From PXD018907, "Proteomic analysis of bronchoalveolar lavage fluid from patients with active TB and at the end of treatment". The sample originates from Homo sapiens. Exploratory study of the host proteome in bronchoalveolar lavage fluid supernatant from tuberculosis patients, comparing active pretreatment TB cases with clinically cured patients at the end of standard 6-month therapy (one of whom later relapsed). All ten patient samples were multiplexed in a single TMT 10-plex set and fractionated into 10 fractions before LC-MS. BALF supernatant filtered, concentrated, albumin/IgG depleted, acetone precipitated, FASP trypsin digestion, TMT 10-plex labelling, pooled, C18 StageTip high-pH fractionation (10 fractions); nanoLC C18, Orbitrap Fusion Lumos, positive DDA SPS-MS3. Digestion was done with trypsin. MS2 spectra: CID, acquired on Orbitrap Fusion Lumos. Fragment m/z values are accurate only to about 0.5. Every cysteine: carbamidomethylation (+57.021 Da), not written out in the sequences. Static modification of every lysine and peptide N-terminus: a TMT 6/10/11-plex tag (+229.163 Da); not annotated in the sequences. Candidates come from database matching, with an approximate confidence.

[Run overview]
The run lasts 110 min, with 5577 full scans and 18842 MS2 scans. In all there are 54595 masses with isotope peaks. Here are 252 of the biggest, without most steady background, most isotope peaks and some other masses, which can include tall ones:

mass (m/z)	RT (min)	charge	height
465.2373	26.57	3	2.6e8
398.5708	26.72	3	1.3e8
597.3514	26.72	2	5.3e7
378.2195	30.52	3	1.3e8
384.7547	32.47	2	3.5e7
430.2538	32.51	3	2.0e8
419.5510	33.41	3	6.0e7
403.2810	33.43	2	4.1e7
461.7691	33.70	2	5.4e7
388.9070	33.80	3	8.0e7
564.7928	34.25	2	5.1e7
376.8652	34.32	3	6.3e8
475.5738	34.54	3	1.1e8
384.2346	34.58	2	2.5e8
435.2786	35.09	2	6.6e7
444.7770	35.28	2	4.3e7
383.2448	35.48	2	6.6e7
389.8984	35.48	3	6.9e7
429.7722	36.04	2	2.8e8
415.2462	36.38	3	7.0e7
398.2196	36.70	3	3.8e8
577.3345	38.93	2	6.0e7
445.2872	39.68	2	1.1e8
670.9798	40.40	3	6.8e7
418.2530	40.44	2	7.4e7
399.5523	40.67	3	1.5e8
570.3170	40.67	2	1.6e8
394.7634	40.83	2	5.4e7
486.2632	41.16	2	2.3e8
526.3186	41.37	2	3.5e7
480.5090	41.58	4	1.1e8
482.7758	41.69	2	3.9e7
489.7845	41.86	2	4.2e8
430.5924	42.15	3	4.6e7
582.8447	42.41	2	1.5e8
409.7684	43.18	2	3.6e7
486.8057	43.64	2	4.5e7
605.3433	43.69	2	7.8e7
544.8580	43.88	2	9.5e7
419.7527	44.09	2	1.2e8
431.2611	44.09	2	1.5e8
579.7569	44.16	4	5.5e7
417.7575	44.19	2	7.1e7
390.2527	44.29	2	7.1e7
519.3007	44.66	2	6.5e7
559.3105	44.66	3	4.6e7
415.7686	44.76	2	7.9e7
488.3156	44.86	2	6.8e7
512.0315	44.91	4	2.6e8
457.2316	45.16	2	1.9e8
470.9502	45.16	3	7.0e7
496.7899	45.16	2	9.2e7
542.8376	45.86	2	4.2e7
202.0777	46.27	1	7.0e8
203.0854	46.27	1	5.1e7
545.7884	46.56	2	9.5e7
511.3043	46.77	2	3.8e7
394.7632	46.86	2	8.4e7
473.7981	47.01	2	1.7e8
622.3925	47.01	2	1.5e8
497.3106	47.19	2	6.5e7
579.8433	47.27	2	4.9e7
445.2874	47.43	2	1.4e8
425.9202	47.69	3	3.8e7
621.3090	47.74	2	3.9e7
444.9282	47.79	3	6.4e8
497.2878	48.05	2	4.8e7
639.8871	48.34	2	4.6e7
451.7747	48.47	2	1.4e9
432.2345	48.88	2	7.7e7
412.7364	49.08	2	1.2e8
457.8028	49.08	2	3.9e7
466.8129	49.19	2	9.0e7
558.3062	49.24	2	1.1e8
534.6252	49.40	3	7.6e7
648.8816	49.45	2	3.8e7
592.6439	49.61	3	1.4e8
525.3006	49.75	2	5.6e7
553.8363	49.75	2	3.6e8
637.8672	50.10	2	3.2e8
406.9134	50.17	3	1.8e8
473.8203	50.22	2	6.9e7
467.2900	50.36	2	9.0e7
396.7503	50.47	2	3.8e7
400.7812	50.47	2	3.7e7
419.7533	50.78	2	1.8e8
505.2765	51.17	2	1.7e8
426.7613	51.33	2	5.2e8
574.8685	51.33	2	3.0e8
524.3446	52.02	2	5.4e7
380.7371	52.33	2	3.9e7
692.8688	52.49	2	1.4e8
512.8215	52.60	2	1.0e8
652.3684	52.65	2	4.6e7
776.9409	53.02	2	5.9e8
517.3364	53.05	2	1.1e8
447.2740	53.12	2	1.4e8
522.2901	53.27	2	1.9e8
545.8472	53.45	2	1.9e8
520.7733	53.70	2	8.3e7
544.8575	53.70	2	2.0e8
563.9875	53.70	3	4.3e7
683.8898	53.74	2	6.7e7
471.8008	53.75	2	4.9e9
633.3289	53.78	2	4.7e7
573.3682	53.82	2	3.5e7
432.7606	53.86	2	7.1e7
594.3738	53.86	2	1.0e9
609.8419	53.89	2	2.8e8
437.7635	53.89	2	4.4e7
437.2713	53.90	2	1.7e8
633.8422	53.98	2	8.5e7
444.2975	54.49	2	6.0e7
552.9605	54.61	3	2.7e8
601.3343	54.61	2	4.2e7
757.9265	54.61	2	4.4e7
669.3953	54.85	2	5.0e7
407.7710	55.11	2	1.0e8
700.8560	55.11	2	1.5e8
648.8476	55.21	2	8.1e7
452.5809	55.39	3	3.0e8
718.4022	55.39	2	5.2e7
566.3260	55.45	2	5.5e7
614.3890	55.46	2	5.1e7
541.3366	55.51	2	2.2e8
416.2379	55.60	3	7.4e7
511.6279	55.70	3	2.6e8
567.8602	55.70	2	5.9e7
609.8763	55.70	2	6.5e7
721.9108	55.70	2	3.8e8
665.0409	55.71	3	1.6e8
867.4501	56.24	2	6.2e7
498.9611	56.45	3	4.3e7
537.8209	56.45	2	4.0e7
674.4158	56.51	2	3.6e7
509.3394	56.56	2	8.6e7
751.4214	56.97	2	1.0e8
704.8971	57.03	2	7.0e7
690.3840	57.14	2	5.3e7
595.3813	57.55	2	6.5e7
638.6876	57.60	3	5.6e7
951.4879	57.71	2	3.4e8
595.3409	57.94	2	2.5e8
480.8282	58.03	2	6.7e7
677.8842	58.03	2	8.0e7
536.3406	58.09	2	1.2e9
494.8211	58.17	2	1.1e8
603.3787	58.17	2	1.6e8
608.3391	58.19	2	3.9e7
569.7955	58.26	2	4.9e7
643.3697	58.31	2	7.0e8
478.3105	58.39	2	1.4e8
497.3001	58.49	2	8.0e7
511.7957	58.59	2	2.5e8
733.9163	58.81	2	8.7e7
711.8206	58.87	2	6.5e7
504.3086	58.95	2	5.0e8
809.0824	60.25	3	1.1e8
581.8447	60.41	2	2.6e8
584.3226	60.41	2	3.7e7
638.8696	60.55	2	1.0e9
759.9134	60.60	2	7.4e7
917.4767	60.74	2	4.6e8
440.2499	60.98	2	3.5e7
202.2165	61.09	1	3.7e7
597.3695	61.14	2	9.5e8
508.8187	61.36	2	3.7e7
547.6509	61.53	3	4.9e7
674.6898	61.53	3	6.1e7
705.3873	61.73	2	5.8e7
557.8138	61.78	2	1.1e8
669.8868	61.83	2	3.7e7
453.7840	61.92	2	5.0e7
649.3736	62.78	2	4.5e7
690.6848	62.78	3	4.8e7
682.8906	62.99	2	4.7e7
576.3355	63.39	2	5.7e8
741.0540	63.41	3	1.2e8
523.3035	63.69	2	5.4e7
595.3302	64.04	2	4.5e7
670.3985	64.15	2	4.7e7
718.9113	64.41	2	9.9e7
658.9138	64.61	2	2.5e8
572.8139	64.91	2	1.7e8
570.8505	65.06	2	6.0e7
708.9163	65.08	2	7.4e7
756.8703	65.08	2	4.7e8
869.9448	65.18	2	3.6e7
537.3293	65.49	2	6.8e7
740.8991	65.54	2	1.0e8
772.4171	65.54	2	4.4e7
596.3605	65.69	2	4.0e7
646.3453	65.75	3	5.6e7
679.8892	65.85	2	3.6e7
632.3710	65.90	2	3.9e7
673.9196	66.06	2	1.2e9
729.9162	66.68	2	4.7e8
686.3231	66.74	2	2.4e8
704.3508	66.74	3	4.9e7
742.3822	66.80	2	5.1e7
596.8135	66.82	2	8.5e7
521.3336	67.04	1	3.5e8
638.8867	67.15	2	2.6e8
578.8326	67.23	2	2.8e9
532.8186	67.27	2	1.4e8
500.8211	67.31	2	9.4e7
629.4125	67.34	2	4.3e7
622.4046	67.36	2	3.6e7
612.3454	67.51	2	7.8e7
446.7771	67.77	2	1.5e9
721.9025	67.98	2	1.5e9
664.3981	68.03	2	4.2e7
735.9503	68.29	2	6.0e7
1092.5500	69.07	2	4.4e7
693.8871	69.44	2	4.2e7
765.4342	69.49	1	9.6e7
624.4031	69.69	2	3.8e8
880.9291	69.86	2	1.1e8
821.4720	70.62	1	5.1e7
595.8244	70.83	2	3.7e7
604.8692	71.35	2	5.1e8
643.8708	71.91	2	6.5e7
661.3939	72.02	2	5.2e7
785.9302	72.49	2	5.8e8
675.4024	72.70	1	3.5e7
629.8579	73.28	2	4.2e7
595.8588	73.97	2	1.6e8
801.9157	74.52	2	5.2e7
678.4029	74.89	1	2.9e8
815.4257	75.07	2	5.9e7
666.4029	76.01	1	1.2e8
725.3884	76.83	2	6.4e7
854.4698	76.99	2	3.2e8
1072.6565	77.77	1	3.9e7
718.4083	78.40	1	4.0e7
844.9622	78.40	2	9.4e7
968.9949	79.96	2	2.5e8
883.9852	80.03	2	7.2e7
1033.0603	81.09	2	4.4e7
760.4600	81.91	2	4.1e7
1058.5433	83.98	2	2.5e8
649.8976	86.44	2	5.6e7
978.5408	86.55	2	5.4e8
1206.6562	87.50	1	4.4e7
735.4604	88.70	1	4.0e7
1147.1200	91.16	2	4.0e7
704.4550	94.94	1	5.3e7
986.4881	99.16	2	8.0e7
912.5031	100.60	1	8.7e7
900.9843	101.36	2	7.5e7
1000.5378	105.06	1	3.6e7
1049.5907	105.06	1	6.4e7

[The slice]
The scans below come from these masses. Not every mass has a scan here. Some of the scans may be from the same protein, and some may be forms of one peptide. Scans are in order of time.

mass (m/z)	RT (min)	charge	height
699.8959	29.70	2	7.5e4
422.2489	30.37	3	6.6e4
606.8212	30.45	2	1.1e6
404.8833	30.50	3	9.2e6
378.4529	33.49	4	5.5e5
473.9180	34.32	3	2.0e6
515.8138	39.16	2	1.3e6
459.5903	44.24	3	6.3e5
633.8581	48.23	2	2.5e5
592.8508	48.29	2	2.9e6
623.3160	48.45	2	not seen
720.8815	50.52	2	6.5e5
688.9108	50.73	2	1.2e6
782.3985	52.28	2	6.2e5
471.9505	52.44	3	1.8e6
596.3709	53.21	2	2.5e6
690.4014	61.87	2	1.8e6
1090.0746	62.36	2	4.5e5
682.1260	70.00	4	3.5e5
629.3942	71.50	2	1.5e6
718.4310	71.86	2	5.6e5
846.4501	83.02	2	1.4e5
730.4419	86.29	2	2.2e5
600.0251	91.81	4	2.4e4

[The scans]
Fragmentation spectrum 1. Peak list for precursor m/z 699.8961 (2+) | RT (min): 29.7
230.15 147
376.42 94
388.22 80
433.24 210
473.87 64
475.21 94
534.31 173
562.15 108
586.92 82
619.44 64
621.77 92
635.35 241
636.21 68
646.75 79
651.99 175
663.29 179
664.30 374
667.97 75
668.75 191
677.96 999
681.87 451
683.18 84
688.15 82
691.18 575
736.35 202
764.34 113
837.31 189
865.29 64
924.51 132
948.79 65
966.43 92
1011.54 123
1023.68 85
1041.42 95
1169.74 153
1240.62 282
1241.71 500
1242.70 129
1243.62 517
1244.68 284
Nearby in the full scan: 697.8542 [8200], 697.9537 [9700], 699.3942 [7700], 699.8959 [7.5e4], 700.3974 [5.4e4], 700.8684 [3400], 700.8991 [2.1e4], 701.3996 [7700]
Peak assignments:
376.42  y1+ +K
433.24  y2+ +G
534.31  y3+ +T
635.35  y4+ +T
736.35  y5+ +T
924.51  y7+ +ST
1011.54  y8+ +S
388.22  b2+ +GT
475.21  b3+ +S
562.15  b4+ +S
663.29  b5+ +T
764.34  b6+ +T
865.29  b7+ +T
966.43  b8+ +T
837.31  y6+ or a7+
691.18  parent-H2O++
636.21  y4+ iso1
Sequence: GTSSTTTTGK (0.99)
Source protein: Plasminogen (PLG, P00747)

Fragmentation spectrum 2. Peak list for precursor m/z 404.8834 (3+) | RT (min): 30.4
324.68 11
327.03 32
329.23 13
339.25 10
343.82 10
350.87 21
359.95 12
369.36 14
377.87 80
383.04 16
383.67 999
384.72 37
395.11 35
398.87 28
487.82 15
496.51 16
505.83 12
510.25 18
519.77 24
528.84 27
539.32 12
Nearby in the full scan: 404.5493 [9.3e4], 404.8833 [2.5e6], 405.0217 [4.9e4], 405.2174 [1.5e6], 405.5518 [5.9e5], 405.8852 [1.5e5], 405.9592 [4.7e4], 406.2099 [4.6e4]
Peak assignments:
395.11  y3+ +GYR
519.77  b7++
Sequence: RLGM[+15.9949]DGYR (0.90)
Source protein: Lysozyme C (LYZ, P61626)

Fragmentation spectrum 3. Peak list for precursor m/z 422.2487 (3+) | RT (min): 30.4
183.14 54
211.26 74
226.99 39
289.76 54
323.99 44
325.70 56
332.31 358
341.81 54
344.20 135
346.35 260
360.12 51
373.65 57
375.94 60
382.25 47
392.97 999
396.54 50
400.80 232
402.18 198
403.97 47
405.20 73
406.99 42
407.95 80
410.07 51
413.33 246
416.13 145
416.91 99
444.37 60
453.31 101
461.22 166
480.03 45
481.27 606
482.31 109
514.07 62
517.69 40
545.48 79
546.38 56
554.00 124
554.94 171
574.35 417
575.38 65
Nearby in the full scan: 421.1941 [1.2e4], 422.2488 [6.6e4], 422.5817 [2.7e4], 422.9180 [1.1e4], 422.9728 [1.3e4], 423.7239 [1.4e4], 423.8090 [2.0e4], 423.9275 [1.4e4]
Peak assignments:
360.12  y3+ +GQR
574.35  y5+ +LT
392.97  y7++ +PL
481.27  b2+ +NH
346.35  b4++ +PL
344.20  b1+ or y6++
453.31  b6++ or a2+
461.22  y4+ or y8++
482.31  b2+ iso1
575.38  y5+ iso1
Sequence: NHPLLTGQR (0.99)
Source protein: V-type proton ATPase catalytic subunit A (ATP6V1A, P38606)

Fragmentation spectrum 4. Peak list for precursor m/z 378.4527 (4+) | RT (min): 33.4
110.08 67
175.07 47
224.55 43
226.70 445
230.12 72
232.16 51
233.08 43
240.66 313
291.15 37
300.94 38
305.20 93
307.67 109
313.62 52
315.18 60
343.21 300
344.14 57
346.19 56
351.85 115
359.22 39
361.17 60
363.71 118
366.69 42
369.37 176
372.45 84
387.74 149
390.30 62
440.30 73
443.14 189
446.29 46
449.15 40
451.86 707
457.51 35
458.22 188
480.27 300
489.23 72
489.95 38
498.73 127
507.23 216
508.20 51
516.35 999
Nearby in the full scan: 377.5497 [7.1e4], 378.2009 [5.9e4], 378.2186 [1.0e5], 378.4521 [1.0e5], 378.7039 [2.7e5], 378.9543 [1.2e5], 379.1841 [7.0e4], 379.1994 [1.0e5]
Peak assignments:
175.07  y1+ +R
361.17  y2+ +W
458.22  y3+ +P
307.67  y4++ +R
387.74  y5++ +C
451.86  y6++ +Q
516.35  y7++ +E
343.21  b1+ +L
480.27  b2+ +H
240.66  b2++
305.20  b3++ +E
369.37  b4++ +Q
449.15  b5++ +C
351.85  b6+++ +R
507.23  y7-H2O++
315.18  a1+
110.08  immonium H
Sequence: LHEQCRPWR (0.99)
Source protein: Folate receptor alpha (FOLR1, P15328)

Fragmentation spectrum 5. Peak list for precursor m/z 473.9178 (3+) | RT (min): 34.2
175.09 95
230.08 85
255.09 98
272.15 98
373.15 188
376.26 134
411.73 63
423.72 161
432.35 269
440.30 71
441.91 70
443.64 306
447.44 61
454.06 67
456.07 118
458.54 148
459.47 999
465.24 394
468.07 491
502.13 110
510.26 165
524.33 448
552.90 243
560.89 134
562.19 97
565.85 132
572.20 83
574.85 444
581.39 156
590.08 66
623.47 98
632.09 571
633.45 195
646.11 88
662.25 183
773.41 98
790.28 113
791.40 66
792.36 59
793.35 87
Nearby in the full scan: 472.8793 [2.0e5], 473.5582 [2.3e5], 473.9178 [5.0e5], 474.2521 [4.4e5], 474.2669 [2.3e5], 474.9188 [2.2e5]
Peak assignments:
175.09  y1+ +R
272.15  y2+ +P
373.15  y3+ +T
502.13  y4+ +E
662.25  y5+ +C
411.73  y6++ +C
524.33  b6++
574.85  b7++ +T
623.47  b8++ +P
255.09  y2-NH3+
581.39  b3-NH3+
565.85  b7-H2O++
459.47  b5++ or y7-H2O++
Sequence: RVLCCETPR (0.99)
Source protein: Mucin-5AC (MUC5AC, P98088)

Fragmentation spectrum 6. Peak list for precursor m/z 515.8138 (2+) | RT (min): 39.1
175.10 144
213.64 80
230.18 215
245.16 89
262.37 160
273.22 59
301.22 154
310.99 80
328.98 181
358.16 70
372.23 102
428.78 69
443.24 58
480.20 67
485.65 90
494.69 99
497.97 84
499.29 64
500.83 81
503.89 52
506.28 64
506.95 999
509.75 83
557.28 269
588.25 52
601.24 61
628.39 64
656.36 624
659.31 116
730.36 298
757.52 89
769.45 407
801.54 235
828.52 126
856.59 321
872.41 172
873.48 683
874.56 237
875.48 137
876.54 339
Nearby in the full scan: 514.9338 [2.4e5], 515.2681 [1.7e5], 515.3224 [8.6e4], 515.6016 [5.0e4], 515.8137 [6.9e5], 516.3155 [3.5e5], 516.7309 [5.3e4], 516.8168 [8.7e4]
Peak assignments:
175.10  y1+ +R
588.25  y5+
659.31  y6+ +A
730.36  y7+ +A
301.22  b1+ +A
372.23  b2+ +A
443.24  b3+ +A
557.28  b4+ +N
656.36  b5+ +V
769.45  b6+ +I
856.59  b7+ +S
245.16  y2-NH3+
358.16  y3-NH3+
273.22  a1+
628.39  a5+
828.52  a7+
506.95  parent-H2O++
Sequence: AAANVISR (0.99)
Source protein: Ribokinase (RBKS, Q9H477)

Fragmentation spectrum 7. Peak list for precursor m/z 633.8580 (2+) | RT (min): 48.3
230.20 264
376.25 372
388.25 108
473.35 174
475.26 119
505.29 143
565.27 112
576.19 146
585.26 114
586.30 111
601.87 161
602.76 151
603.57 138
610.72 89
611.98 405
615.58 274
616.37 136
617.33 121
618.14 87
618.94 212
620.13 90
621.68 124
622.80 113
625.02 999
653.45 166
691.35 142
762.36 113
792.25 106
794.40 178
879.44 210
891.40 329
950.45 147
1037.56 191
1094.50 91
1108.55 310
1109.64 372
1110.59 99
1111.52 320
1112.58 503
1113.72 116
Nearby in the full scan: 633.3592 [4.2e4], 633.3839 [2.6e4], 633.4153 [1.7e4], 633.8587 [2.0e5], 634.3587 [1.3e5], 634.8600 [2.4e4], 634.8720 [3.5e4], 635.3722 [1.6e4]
Peak assignments:
376.25  y1+ +K
505.29  y2+ +E
691.35  y3+ +W
879.44  y5+ +ST
950.45  y6+ +A
388.25  b2+ +SA
475.26  b3+ +S
576.19  b4+ +T
762.36  b5+ +W
891.40  b6+ +E
625.02  parent-H2O++
Sequence: SASTWEK (0.99)
Source protein: Aminopeptidase B (RNPEP, Q9H4A4)

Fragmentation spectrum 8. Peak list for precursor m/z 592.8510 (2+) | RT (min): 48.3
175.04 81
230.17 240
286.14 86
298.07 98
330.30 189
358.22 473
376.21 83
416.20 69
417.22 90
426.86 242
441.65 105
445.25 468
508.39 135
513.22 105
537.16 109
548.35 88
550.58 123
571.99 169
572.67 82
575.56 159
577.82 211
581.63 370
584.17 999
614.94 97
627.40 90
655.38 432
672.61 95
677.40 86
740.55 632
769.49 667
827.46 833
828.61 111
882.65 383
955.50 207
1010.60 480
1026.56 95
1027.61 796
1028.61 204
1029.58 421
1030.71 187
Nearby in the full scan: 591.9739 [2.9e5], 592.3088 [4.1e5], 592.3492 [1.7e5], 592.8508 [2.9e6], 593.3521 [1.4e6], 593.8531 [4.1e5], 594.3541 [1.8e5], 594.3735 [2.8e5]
Peak assignments:
175.04  y1+ +R
416.20  y3+ +LQ
740.55  y6+ +PIN
827.46  y7+ +S
358.22  b1+ +Q
445.25  b2+ +S
655.38  b4+ +PI
769.49  b5+ +N
882.65  b6+ +L
1010.60  b7+ +Q
286.14  y2-NH3+
513.22  y4-NH3+
330.30  a1+
417.22  a2+
627.40  a4+
584.17  parent-H2O++
828.61  y7+ iso1
Sequence: QSPINLQR (0.99)
Source protein: Carbonic anhydrase 6 (CA6, P23280)

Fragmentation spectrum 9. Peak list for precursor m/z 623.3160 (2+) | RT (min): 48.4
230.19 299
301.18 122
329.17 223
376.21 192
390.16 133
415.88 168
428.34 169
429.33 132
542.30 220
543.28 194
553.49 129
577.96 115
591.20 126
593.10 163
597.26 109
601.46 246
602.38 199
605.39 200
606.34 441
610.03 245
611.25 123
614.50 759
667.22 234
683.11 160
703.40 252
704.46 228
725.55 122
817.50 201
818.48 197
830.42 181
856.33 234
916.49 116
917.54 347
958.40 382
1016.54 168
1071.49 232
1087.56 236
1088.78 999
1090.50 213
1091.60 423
Peak assignments:
856.33  y6+
390.16  b1+ +C
667.22  b3+ +YN
830.42  b4+ +Y
958.40  b5+ +Q
1071.49  b6+ +I
614.50  parent-H2O++
Sequence: CYNYQIR (0.98)
Source protein: Mucin-5AC (MUC5AC, P98088)

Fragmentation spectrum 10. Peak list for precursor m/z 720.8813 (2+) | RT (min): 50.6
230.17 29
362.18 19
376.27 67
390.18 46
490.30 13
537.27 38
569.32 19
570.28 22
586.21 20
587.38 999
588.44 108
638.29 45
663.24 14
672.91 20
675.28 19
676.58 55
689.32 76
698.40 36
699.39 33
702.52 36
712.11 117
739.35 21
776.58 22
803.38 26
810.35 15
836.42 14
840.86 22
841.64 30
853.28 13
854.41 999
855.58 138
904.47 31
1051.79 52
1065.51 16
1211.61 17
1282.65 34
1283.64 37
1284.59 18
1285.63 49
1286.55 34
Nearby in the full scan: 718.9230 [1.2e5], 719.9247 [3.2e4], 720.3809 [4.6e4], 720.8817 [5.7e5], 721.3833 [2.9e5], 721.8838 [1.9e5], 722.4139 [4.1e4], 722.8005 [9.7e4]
Peak assignments:
376.27  y1+ +K
490.30  y2+ +N
587.38  y3+ +P
702.52  y4+ +D
803.38  y5+ +T
904.47  y6+ +T
390.18  b1+ +C
537.27  b2+ +F
638.29  b3+ +T
739.35  b4+ +T
854.41  b5+ +D
1065.51  b7+ +PN
569.32  y3-H2O+
570.28  y3-NH3+
836.42  b5-H2O+
362.18  a1+
712.11  parent-H2O++
588.44  y3+ iso1
855.58  b5+ iso1
Sequence: CFTTDPNK (0.99)
Source protein: Plasminogen (PLG, P00747)

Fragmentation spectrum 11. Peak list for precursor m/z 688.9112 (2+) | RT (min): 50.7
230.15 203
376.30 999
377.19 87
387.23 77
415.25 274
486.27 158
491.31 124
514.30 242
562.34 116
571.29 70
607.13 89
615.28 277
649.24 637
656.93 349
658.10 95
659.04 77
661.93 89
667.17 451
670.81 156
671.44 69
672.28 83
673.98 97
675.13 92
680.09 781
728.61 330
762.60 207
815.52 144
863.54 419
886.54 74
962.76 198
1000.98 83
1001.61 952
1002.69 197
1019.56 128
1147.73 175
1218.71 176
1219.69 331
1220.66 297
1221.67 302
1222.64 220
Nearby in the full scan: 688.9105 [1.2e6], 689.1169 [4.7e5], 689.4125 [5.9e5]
Peak assignments:
376.30  y1+ +K
491.31  y2+ +D
562.34  y3+ +A
649.24  y4+ +S
762.60  y5+ +I
863.54  y6+ +T
962.76  y7+ +V
415.25  b2+ +GQ
514.30  b3+ +V
615.28  b4+ +T
728.61  b5+ +I
815.52  b6+ +S
886.54  b7+ +A
1001.61  b8+ +D
387.23  a2+
486.27  a3+
680.09  parent-H2O++
377.19  y1+ iso1
1002.69  b8+ iso1
Sequence: GQVTISADK (0.99)
Source protein: Immunoglobulin heavy variable 5-51 (IGHV5-51, A0A0C4DH38)

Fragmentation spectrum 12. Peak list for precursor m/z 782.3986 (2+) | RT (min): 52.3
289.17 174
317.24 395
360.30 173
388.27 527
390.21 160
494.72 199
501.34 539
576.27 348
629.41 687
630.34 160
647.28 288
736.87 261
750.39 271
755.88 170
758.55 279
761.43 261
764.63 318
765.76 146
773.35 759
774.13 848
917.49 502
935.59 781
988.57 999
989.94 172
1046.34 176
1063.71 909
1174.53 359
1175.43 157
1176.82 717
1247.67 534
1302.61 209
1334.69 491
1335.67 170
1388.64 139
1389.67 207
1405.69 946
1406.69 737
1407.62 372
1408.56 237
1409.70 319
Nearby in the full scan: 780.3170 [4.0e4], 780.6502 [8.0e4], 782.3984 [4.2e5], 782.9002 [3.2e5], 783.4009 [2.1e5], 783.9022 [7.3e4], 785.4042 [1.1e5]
Peak assignments:
390.21  y3+ +QSR
576.27  y4+ +W
647.28  y5+ +A
935.59  y7+ +CQ
1247.67  y10+ +ALQ
317.24  b1+ +S
388.27  b2+ +A
501.34  b3+ +L
629.41  b4+ +Q
917.49  b6+ +CQ
988.57  b7+ +A
1174.53  b8+ +W
1302.61  b9+ +Q
1389.67  b10+ +S
289.17  a1+
360.30  a2+
761.43  a5+
773.35  parent-H2O++
1175.43  b8+ iso1
Sequence: SALQCQAWQSR (0.99)
Source protein: Lysosomal phospholipase A and acyltransferase (PLA2G15, Q8NCC3)

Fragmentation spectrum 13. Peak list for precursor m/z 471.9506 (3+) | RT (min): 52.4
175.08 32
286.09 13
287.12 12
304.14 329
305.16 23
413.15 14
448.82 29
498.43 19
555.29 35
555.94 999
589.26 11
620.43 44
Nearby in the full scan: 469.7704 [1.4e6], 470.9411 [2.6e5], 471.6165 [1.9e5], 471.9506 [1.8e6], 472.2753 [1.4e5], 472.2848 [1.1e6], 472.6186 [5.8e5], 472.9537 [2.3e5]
Peak assignments:
175.08  y1+ +R
304.14  y2+ +E
589.26  y5+ +AVD
448.82  b6++
555.94  b8++ +VD
620.43  b9++ +E
Sequence: RLVNIAVDER (0.99)
Source protein: Cartilage acidic protein 1 (CRTAC1, Q9NQ79)

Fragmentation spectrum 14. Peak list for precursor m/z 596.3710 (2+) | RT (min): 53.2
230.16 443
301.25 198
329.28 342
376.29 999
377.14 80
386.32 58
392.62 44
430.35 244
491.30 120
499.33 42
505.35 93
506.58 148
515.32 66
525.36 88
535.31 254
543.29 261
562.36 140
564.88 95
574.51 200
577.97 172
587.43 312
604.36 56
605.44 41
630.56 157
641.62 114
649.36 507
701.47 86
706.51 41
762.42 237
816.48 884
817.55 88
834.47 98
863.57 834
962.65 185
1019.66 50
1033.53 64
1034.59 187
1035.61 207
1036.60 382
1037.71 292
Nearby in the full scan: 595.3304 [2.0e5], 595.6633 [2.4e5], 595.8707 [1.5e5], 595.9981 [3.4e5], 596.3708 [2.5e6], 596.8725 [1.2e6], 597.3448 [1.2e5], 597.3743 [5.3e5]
Compared with scan 11, this peptide measures about 185.08 Da lighter. Shared peaks include that scan's y1+, y2+, y3+, y4+, y5+ and y6+. Shifted by that mass: that scan's b3+ to 329.28 (b1+ here), b4+ to 430.35 (b2+ here), b5+ to 543.29 (b3+ here), b6+ to 630.56 (b4+ here), b7+ to 701.47 (b5+ here).
Peak assignments:
376.29  y1+ +K
491.30  y2+ +D
562.36  y3+ +A
649.36  y4+ +S
762.42  y5+ +I
863.57  y6+ +T
329.28  b1+ +V
430.35  b2+ +T
543.29  b3+ +I
630.56  b4+ +S
701.47  b5+ +A
816.48  b6+ +D
525.36  b3-H2O+
301.25  a1+
515.32  a3+
587.43  parent-H2O++
377.14  y1+ iso1
817.55  b6+ iso1
Sequence: VTISADK (0.99)
Source protein: Immunoglobulin heavy variable 5-51 (IGHV5-51, A0A0C4DH38) (or a close relative)

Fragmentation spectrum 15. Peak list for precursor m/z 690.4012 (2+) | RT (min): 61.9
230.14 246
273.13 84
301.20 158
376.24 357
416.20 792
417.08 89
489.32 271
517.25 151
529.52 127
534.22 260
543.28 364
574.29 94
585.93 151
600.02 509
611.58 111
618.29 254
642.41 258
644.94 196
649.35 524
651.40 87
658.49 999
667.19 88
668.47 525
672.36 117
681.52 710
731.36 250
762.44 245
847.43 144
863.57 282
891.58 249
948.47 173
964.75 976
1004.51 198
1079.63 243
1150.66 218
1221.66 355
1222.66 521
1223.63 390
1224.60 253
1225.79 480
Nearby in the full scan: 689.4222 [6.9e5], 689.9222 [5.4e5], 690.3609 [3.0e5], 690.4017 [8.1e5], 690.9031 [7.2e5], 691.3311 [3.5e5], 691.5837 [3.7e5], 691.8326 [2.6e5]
Peak assignments:
376.24  y1+ +K
489.32  y2+ +L
649.35  y3+ +C
762.44  y4+ +I
863.57  y5+ +T
1079.63  y7+ +DT
301.20  b1+ +A
416.20  b2+ +D
517.25  b3+ +T
618.29  b4+ +T
731.36  b5+ +I
1004.51  b7+ +CL
273.13  a1+
681.52  parent-H2O++
417.08  b2+ iso1
Sequence: ADTTICLK (0.99)
Source protein: Receptor-type tyrosine-protein phosphatase C (PTPRC, P08575)

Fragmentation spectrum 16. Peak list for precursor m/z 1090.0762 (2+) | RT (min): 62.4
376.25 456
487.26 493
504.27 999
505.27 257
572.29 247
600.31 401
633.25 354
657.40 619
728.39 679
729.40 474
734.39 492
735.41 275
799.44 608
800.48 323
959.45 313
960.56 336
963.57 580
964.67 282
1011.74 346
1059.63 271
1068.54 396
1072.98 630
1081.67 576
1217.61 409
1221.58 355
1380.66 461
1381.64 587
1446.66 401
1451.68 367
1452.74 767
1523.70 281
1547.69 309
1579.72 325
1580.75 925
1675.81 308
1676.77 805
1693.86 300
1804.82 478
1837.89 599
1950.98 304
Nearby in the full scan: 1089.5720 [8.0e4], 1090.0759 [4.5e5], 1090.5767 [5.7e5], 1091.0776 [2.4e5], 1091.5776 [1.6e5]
Peak assignments:
376.25  y1+ +K
504.27  y3+ +GA
633.25  y4+ +E
734.39  y5+ +T
963.57  y7+ +TQ
1380.66  y10+ +CEQ
1451.68  y11+ +A
1579.72  y13+ +GA
487.26  b3+ +LGS
600.31  b4+ +L
657.40  b5+ +G
728.39  b6+ +A
799.44  b7+ +A
959.45  b8+ +C
1675.81  b14+
572.29  a4+
505.27  y3+ iso1
735.41  y5+ iso1
800.48  b7+ iso1
964.67  y7+ iso1
Sequence: LGSLGAACEQTQTEGAK (0.99)
Source protein: Complement component C8 alpha chain (C8A, P07357)

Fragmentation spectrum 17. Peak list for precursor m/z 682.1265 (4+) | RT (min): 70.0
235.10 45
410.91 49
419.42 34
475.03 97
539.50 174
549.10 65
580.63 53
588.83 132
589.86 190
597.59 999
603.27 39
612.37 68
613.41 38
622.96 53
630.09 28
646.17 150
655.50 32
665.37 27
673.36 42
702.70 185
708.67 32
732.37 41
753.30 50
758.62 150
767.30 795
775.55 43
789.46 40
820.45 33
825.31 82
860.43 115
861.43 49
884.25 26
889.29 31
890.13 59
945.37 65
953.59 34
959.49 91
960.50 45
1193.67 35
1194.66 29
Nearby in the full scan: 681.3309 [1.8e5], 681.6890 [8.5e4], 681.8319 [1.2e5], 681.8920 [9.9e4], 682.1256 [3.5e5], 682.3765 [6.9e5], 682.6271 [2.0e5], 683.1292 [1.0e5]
Peak assignments:
603.27  y5+
732.37  y6+ +E
860.43  y7+ +Q
959.49  y8+ +V
1193.67  y10+ +PH
597.59  y10++
775.55  y13++ +NLE
825.31  y14++ +V
889.29  y15++ +E
953.59  y16++ +Q
612.37  b4+
820.45  b6+ +AH
410.91  b6++
475.03  b7++ +Q
539.50  b8++ +E
588.83  b9++ +V
646.17  b10++ +N
767.30  b12++ +LE
884.25  b14++ +PH
589.86  b14+++
861.43  y7+ iso1
960.50  y8+ iso1
1194.66  y10+ iso1
Sequence: VILGAHQEVNLEPHVQEIEVSR (0.99)
Source protein: Plasminogen (PLG, P00747)

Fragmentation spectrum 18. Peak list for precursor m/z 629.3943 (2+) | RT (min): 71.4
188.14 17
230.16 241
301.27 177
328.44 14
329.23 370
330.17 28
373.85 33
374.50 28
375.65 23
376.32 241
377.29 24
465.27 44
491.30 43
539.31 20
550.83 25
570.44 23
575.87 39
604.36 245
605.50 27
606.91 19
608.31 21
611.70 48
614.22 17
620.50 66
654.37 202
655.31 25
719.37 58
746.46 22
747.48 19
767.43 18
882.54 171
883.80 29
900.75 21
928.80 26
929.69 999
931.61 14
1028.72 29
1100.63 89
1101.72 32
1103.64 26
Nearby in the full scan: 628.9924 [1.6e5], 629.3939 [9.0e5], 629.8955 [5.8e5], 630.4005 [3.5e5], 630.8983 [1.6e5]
Peak assignments:
376.32  y1+ +K
491.30  y2+ +D
604.36  y3+ +I
719.37  y4+ +D
929.69  y6+ +PI
465.27  y6++
329.23  b1+ +V
539.31  b3+ +PI
654.37  b4+ +D
767.43  b5+ +I
882.54  b6+ +D
301.27  a1+
620.50  parent-H2O++
377.29  y1+ iso1
605.50  y3+ iso1
655.31  b4+ iso1
Sequence: VPIDIDK (0.98)
Source protein: Nucleobindin-2 (NUCB2, P80303)

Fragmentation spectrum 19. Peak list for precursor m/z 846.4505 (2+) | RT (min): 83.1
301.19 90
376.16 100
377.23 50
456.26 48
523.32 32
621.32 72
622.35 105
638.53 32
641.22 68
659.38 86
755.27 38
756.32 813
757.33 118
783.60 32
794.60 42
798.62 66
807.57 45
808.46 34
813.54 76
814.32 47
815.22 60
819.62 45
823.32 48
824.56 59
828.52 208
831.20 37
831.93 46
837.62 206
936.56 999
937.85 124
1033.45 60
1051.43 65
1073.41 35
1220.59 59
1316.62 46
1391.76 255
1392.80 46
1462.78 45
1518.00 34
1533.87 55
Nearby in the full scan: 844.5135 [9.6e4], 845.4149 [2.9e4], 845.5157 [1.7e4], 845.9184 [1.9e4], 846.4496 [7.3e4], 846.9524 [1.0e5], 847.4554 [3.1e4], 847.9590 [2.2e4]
Peak assignments:
936.56  y8+
1051.43  y9+ +N[+0.9840]
1391.76  y12+ +PNE
301.19  b1+ +A
641.22  b4+ +PNE
756.32  b5+ +N[+0.9840]
813.54  b6+ +G
1073.41  b8+ +PY
1220.59  b9+ +F
1518.00  b12+ +LAL
1033.45  y9-H2O+
1316.62  b10-NH3+
837.62  parent-H2O++
757.33  b5+ iso1
1392.80  y12+ iso1
Sequence: APNEN[+0.9840]GPYFLALR (0.99)
Source protein: Lysosomal phospholipase A and acyltransferase (PLA2G15, Q8NCC3)

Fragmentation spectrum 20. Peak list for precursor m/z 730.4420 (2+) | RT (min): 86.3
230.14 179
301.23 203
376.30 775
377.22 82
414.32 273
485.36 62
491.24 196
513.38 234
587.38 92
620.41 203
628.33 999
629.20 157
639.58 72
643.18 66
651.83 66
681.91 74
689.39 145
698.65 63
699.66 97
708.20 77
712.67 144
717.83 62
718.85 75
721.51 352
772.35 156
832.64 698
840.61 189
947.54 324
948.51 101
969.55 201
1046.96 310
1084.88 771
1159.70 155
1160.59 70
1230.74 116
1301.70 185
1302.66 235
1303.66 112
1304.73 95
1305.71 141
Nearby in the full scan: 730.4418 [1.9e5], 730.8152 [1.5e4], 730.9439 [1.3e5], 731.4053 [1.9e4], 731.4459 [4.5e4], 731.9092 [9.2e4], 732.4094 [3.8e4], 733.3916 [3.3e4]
Peak assignments:
376.30  y1+ +K
491.24  y2+ +D
620.41  y3+ +E
832.64  y5+ +VL
947.54  y6+ +D
1159.70  y8+ +LV
301.23  b1+ +A
414.32  b2+ +L
513.38  b3+ +V
628.33  b4+ +D
840.61  b6+ +VL
969.55  b7+ +E
485.36  a3+
721.51  parent-H2O++
377.22  y1+ iso1
629.20  b4+ iso1
948.51  y6+ iso1
1160.59  y8+ iso1
Sequence: ALVDVLEDK (0.98)
Source protein: L-lactate dehydrogenase B chain (LDHB, P07195) (or a close relative)

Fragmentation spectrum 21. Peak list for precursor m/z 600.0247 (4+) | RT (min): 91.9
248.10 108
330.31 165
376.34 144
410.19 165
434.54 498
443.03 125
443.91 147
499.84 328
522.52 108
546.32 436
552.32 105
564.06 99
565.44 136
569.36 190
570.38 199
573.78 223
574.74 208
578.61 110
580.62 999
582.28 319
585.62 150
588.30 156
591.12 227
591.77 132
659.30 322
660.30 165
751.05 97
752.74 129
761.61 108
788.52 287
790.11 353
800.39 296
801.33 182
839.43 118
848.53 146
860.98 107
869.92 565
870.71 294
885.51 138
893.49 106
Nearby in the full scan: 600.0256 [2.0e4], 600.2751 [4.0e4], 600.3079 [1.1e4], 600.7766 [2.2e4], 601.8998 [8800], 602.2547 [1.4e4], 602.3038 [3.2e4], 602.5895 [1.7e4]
Peak assignments:
893.49  y8+
761.61  y13++
790.11  y14++ +G
869.92  y15++ +C
546.32  b3+ +VCG
659.30  b4+ +L
788.52  b12++
660.30  b4+ iso1
Sequence: VCGLCGNFDDIAVNDFATR, carrying an aluminium ion in place of three protons (+23.958 Da) at an undetermined site (0.40)
Source protein: Mucin-5AC (MUC5AC, P98088), if the peptide is right

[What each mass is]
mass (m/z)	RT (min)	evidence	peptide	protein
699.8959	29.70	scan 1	GTSSTTTTGK	PLG
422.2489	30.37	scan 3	NHPLLTGQR	ATP6V1A
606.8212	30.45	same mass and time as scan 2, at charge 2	RLGM[+15.9949]DGYR	LYZ
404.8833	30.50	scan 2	RLGM[+15.9949]DGYR	LYZ
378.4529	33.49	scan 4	LHEQCRPWR	FOLR1
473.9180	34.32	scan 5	RVLCCETPR	MUC5AC
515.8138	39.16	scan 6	AAANVISR	RBKS
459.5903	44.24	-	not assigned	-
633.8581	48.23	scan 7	SASTWEK	RNPEP
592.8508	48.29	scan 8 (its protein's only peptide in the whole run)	QSPINLQR	CA6 (rests on one peptide)
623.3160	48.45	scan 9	CYNYQIR	MUC5AC
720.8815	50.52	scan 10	CFTTDPNK	PLG
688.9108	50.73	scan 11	GQVTISADK	IGHV5-51
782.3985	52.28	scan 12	SALQCQAWQSR	PLA2G15
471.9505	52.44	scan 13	RLVNIAVDER	CRTAC1
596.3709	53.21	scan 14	VTISADK	IGHV5-51 (or a close relative)
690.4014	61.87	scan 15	ADTTICLK	PTPRC
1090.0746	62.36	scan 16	LGSLGAACEQTQTEGAK	C8A
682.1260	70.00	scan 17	VILGAHQEVNLEPHVQEIEVSR	PLG
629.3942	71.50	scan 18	VPIDIDK	NUCB2
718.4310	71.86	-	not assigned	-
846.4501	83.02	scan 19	APNEN[+0.9840]GPYFLALR	PLA2G15
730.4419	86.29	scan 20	ALVDVLEDK	LDHB (or a close relative)
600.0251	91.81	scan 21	VCGLCGNFDDIAVNDFATR with an aluminium ion in place of three protons (+23.958 Da); the site is not settled (only a guess)	MUC5AC, if the peptide is right

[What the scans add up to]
- Scans 1, 10 and 17: 3 peptides of Plasminogen (PLG, P00747). These scans cover residues 245-252, 387-396 and 635-656 of its 810 residues.
- Scans 5 and 9: 2 peptides of Mucin-5AC (MUC5AC, P98088). These scans cover residues 1466-1472 and 1837-1845 of its 5654 residues. Scan 21 may belong here too.
- Scans 11 and 14: 2 peptides of Immunoglobulin heavy variable 5-51 (IGHV5-51, A0A0C4DH38). These scans cover residues 85-93 of its 117 residues. 1 of the peptides could also come from a close relative.
- Scans 12 and 19: 2 peptides of Lysosomal phospholipase A and acyltransferase (PLA2G15, Q8NCC3). These scans cover residues 166-178 and 367-377 of its 412 residues.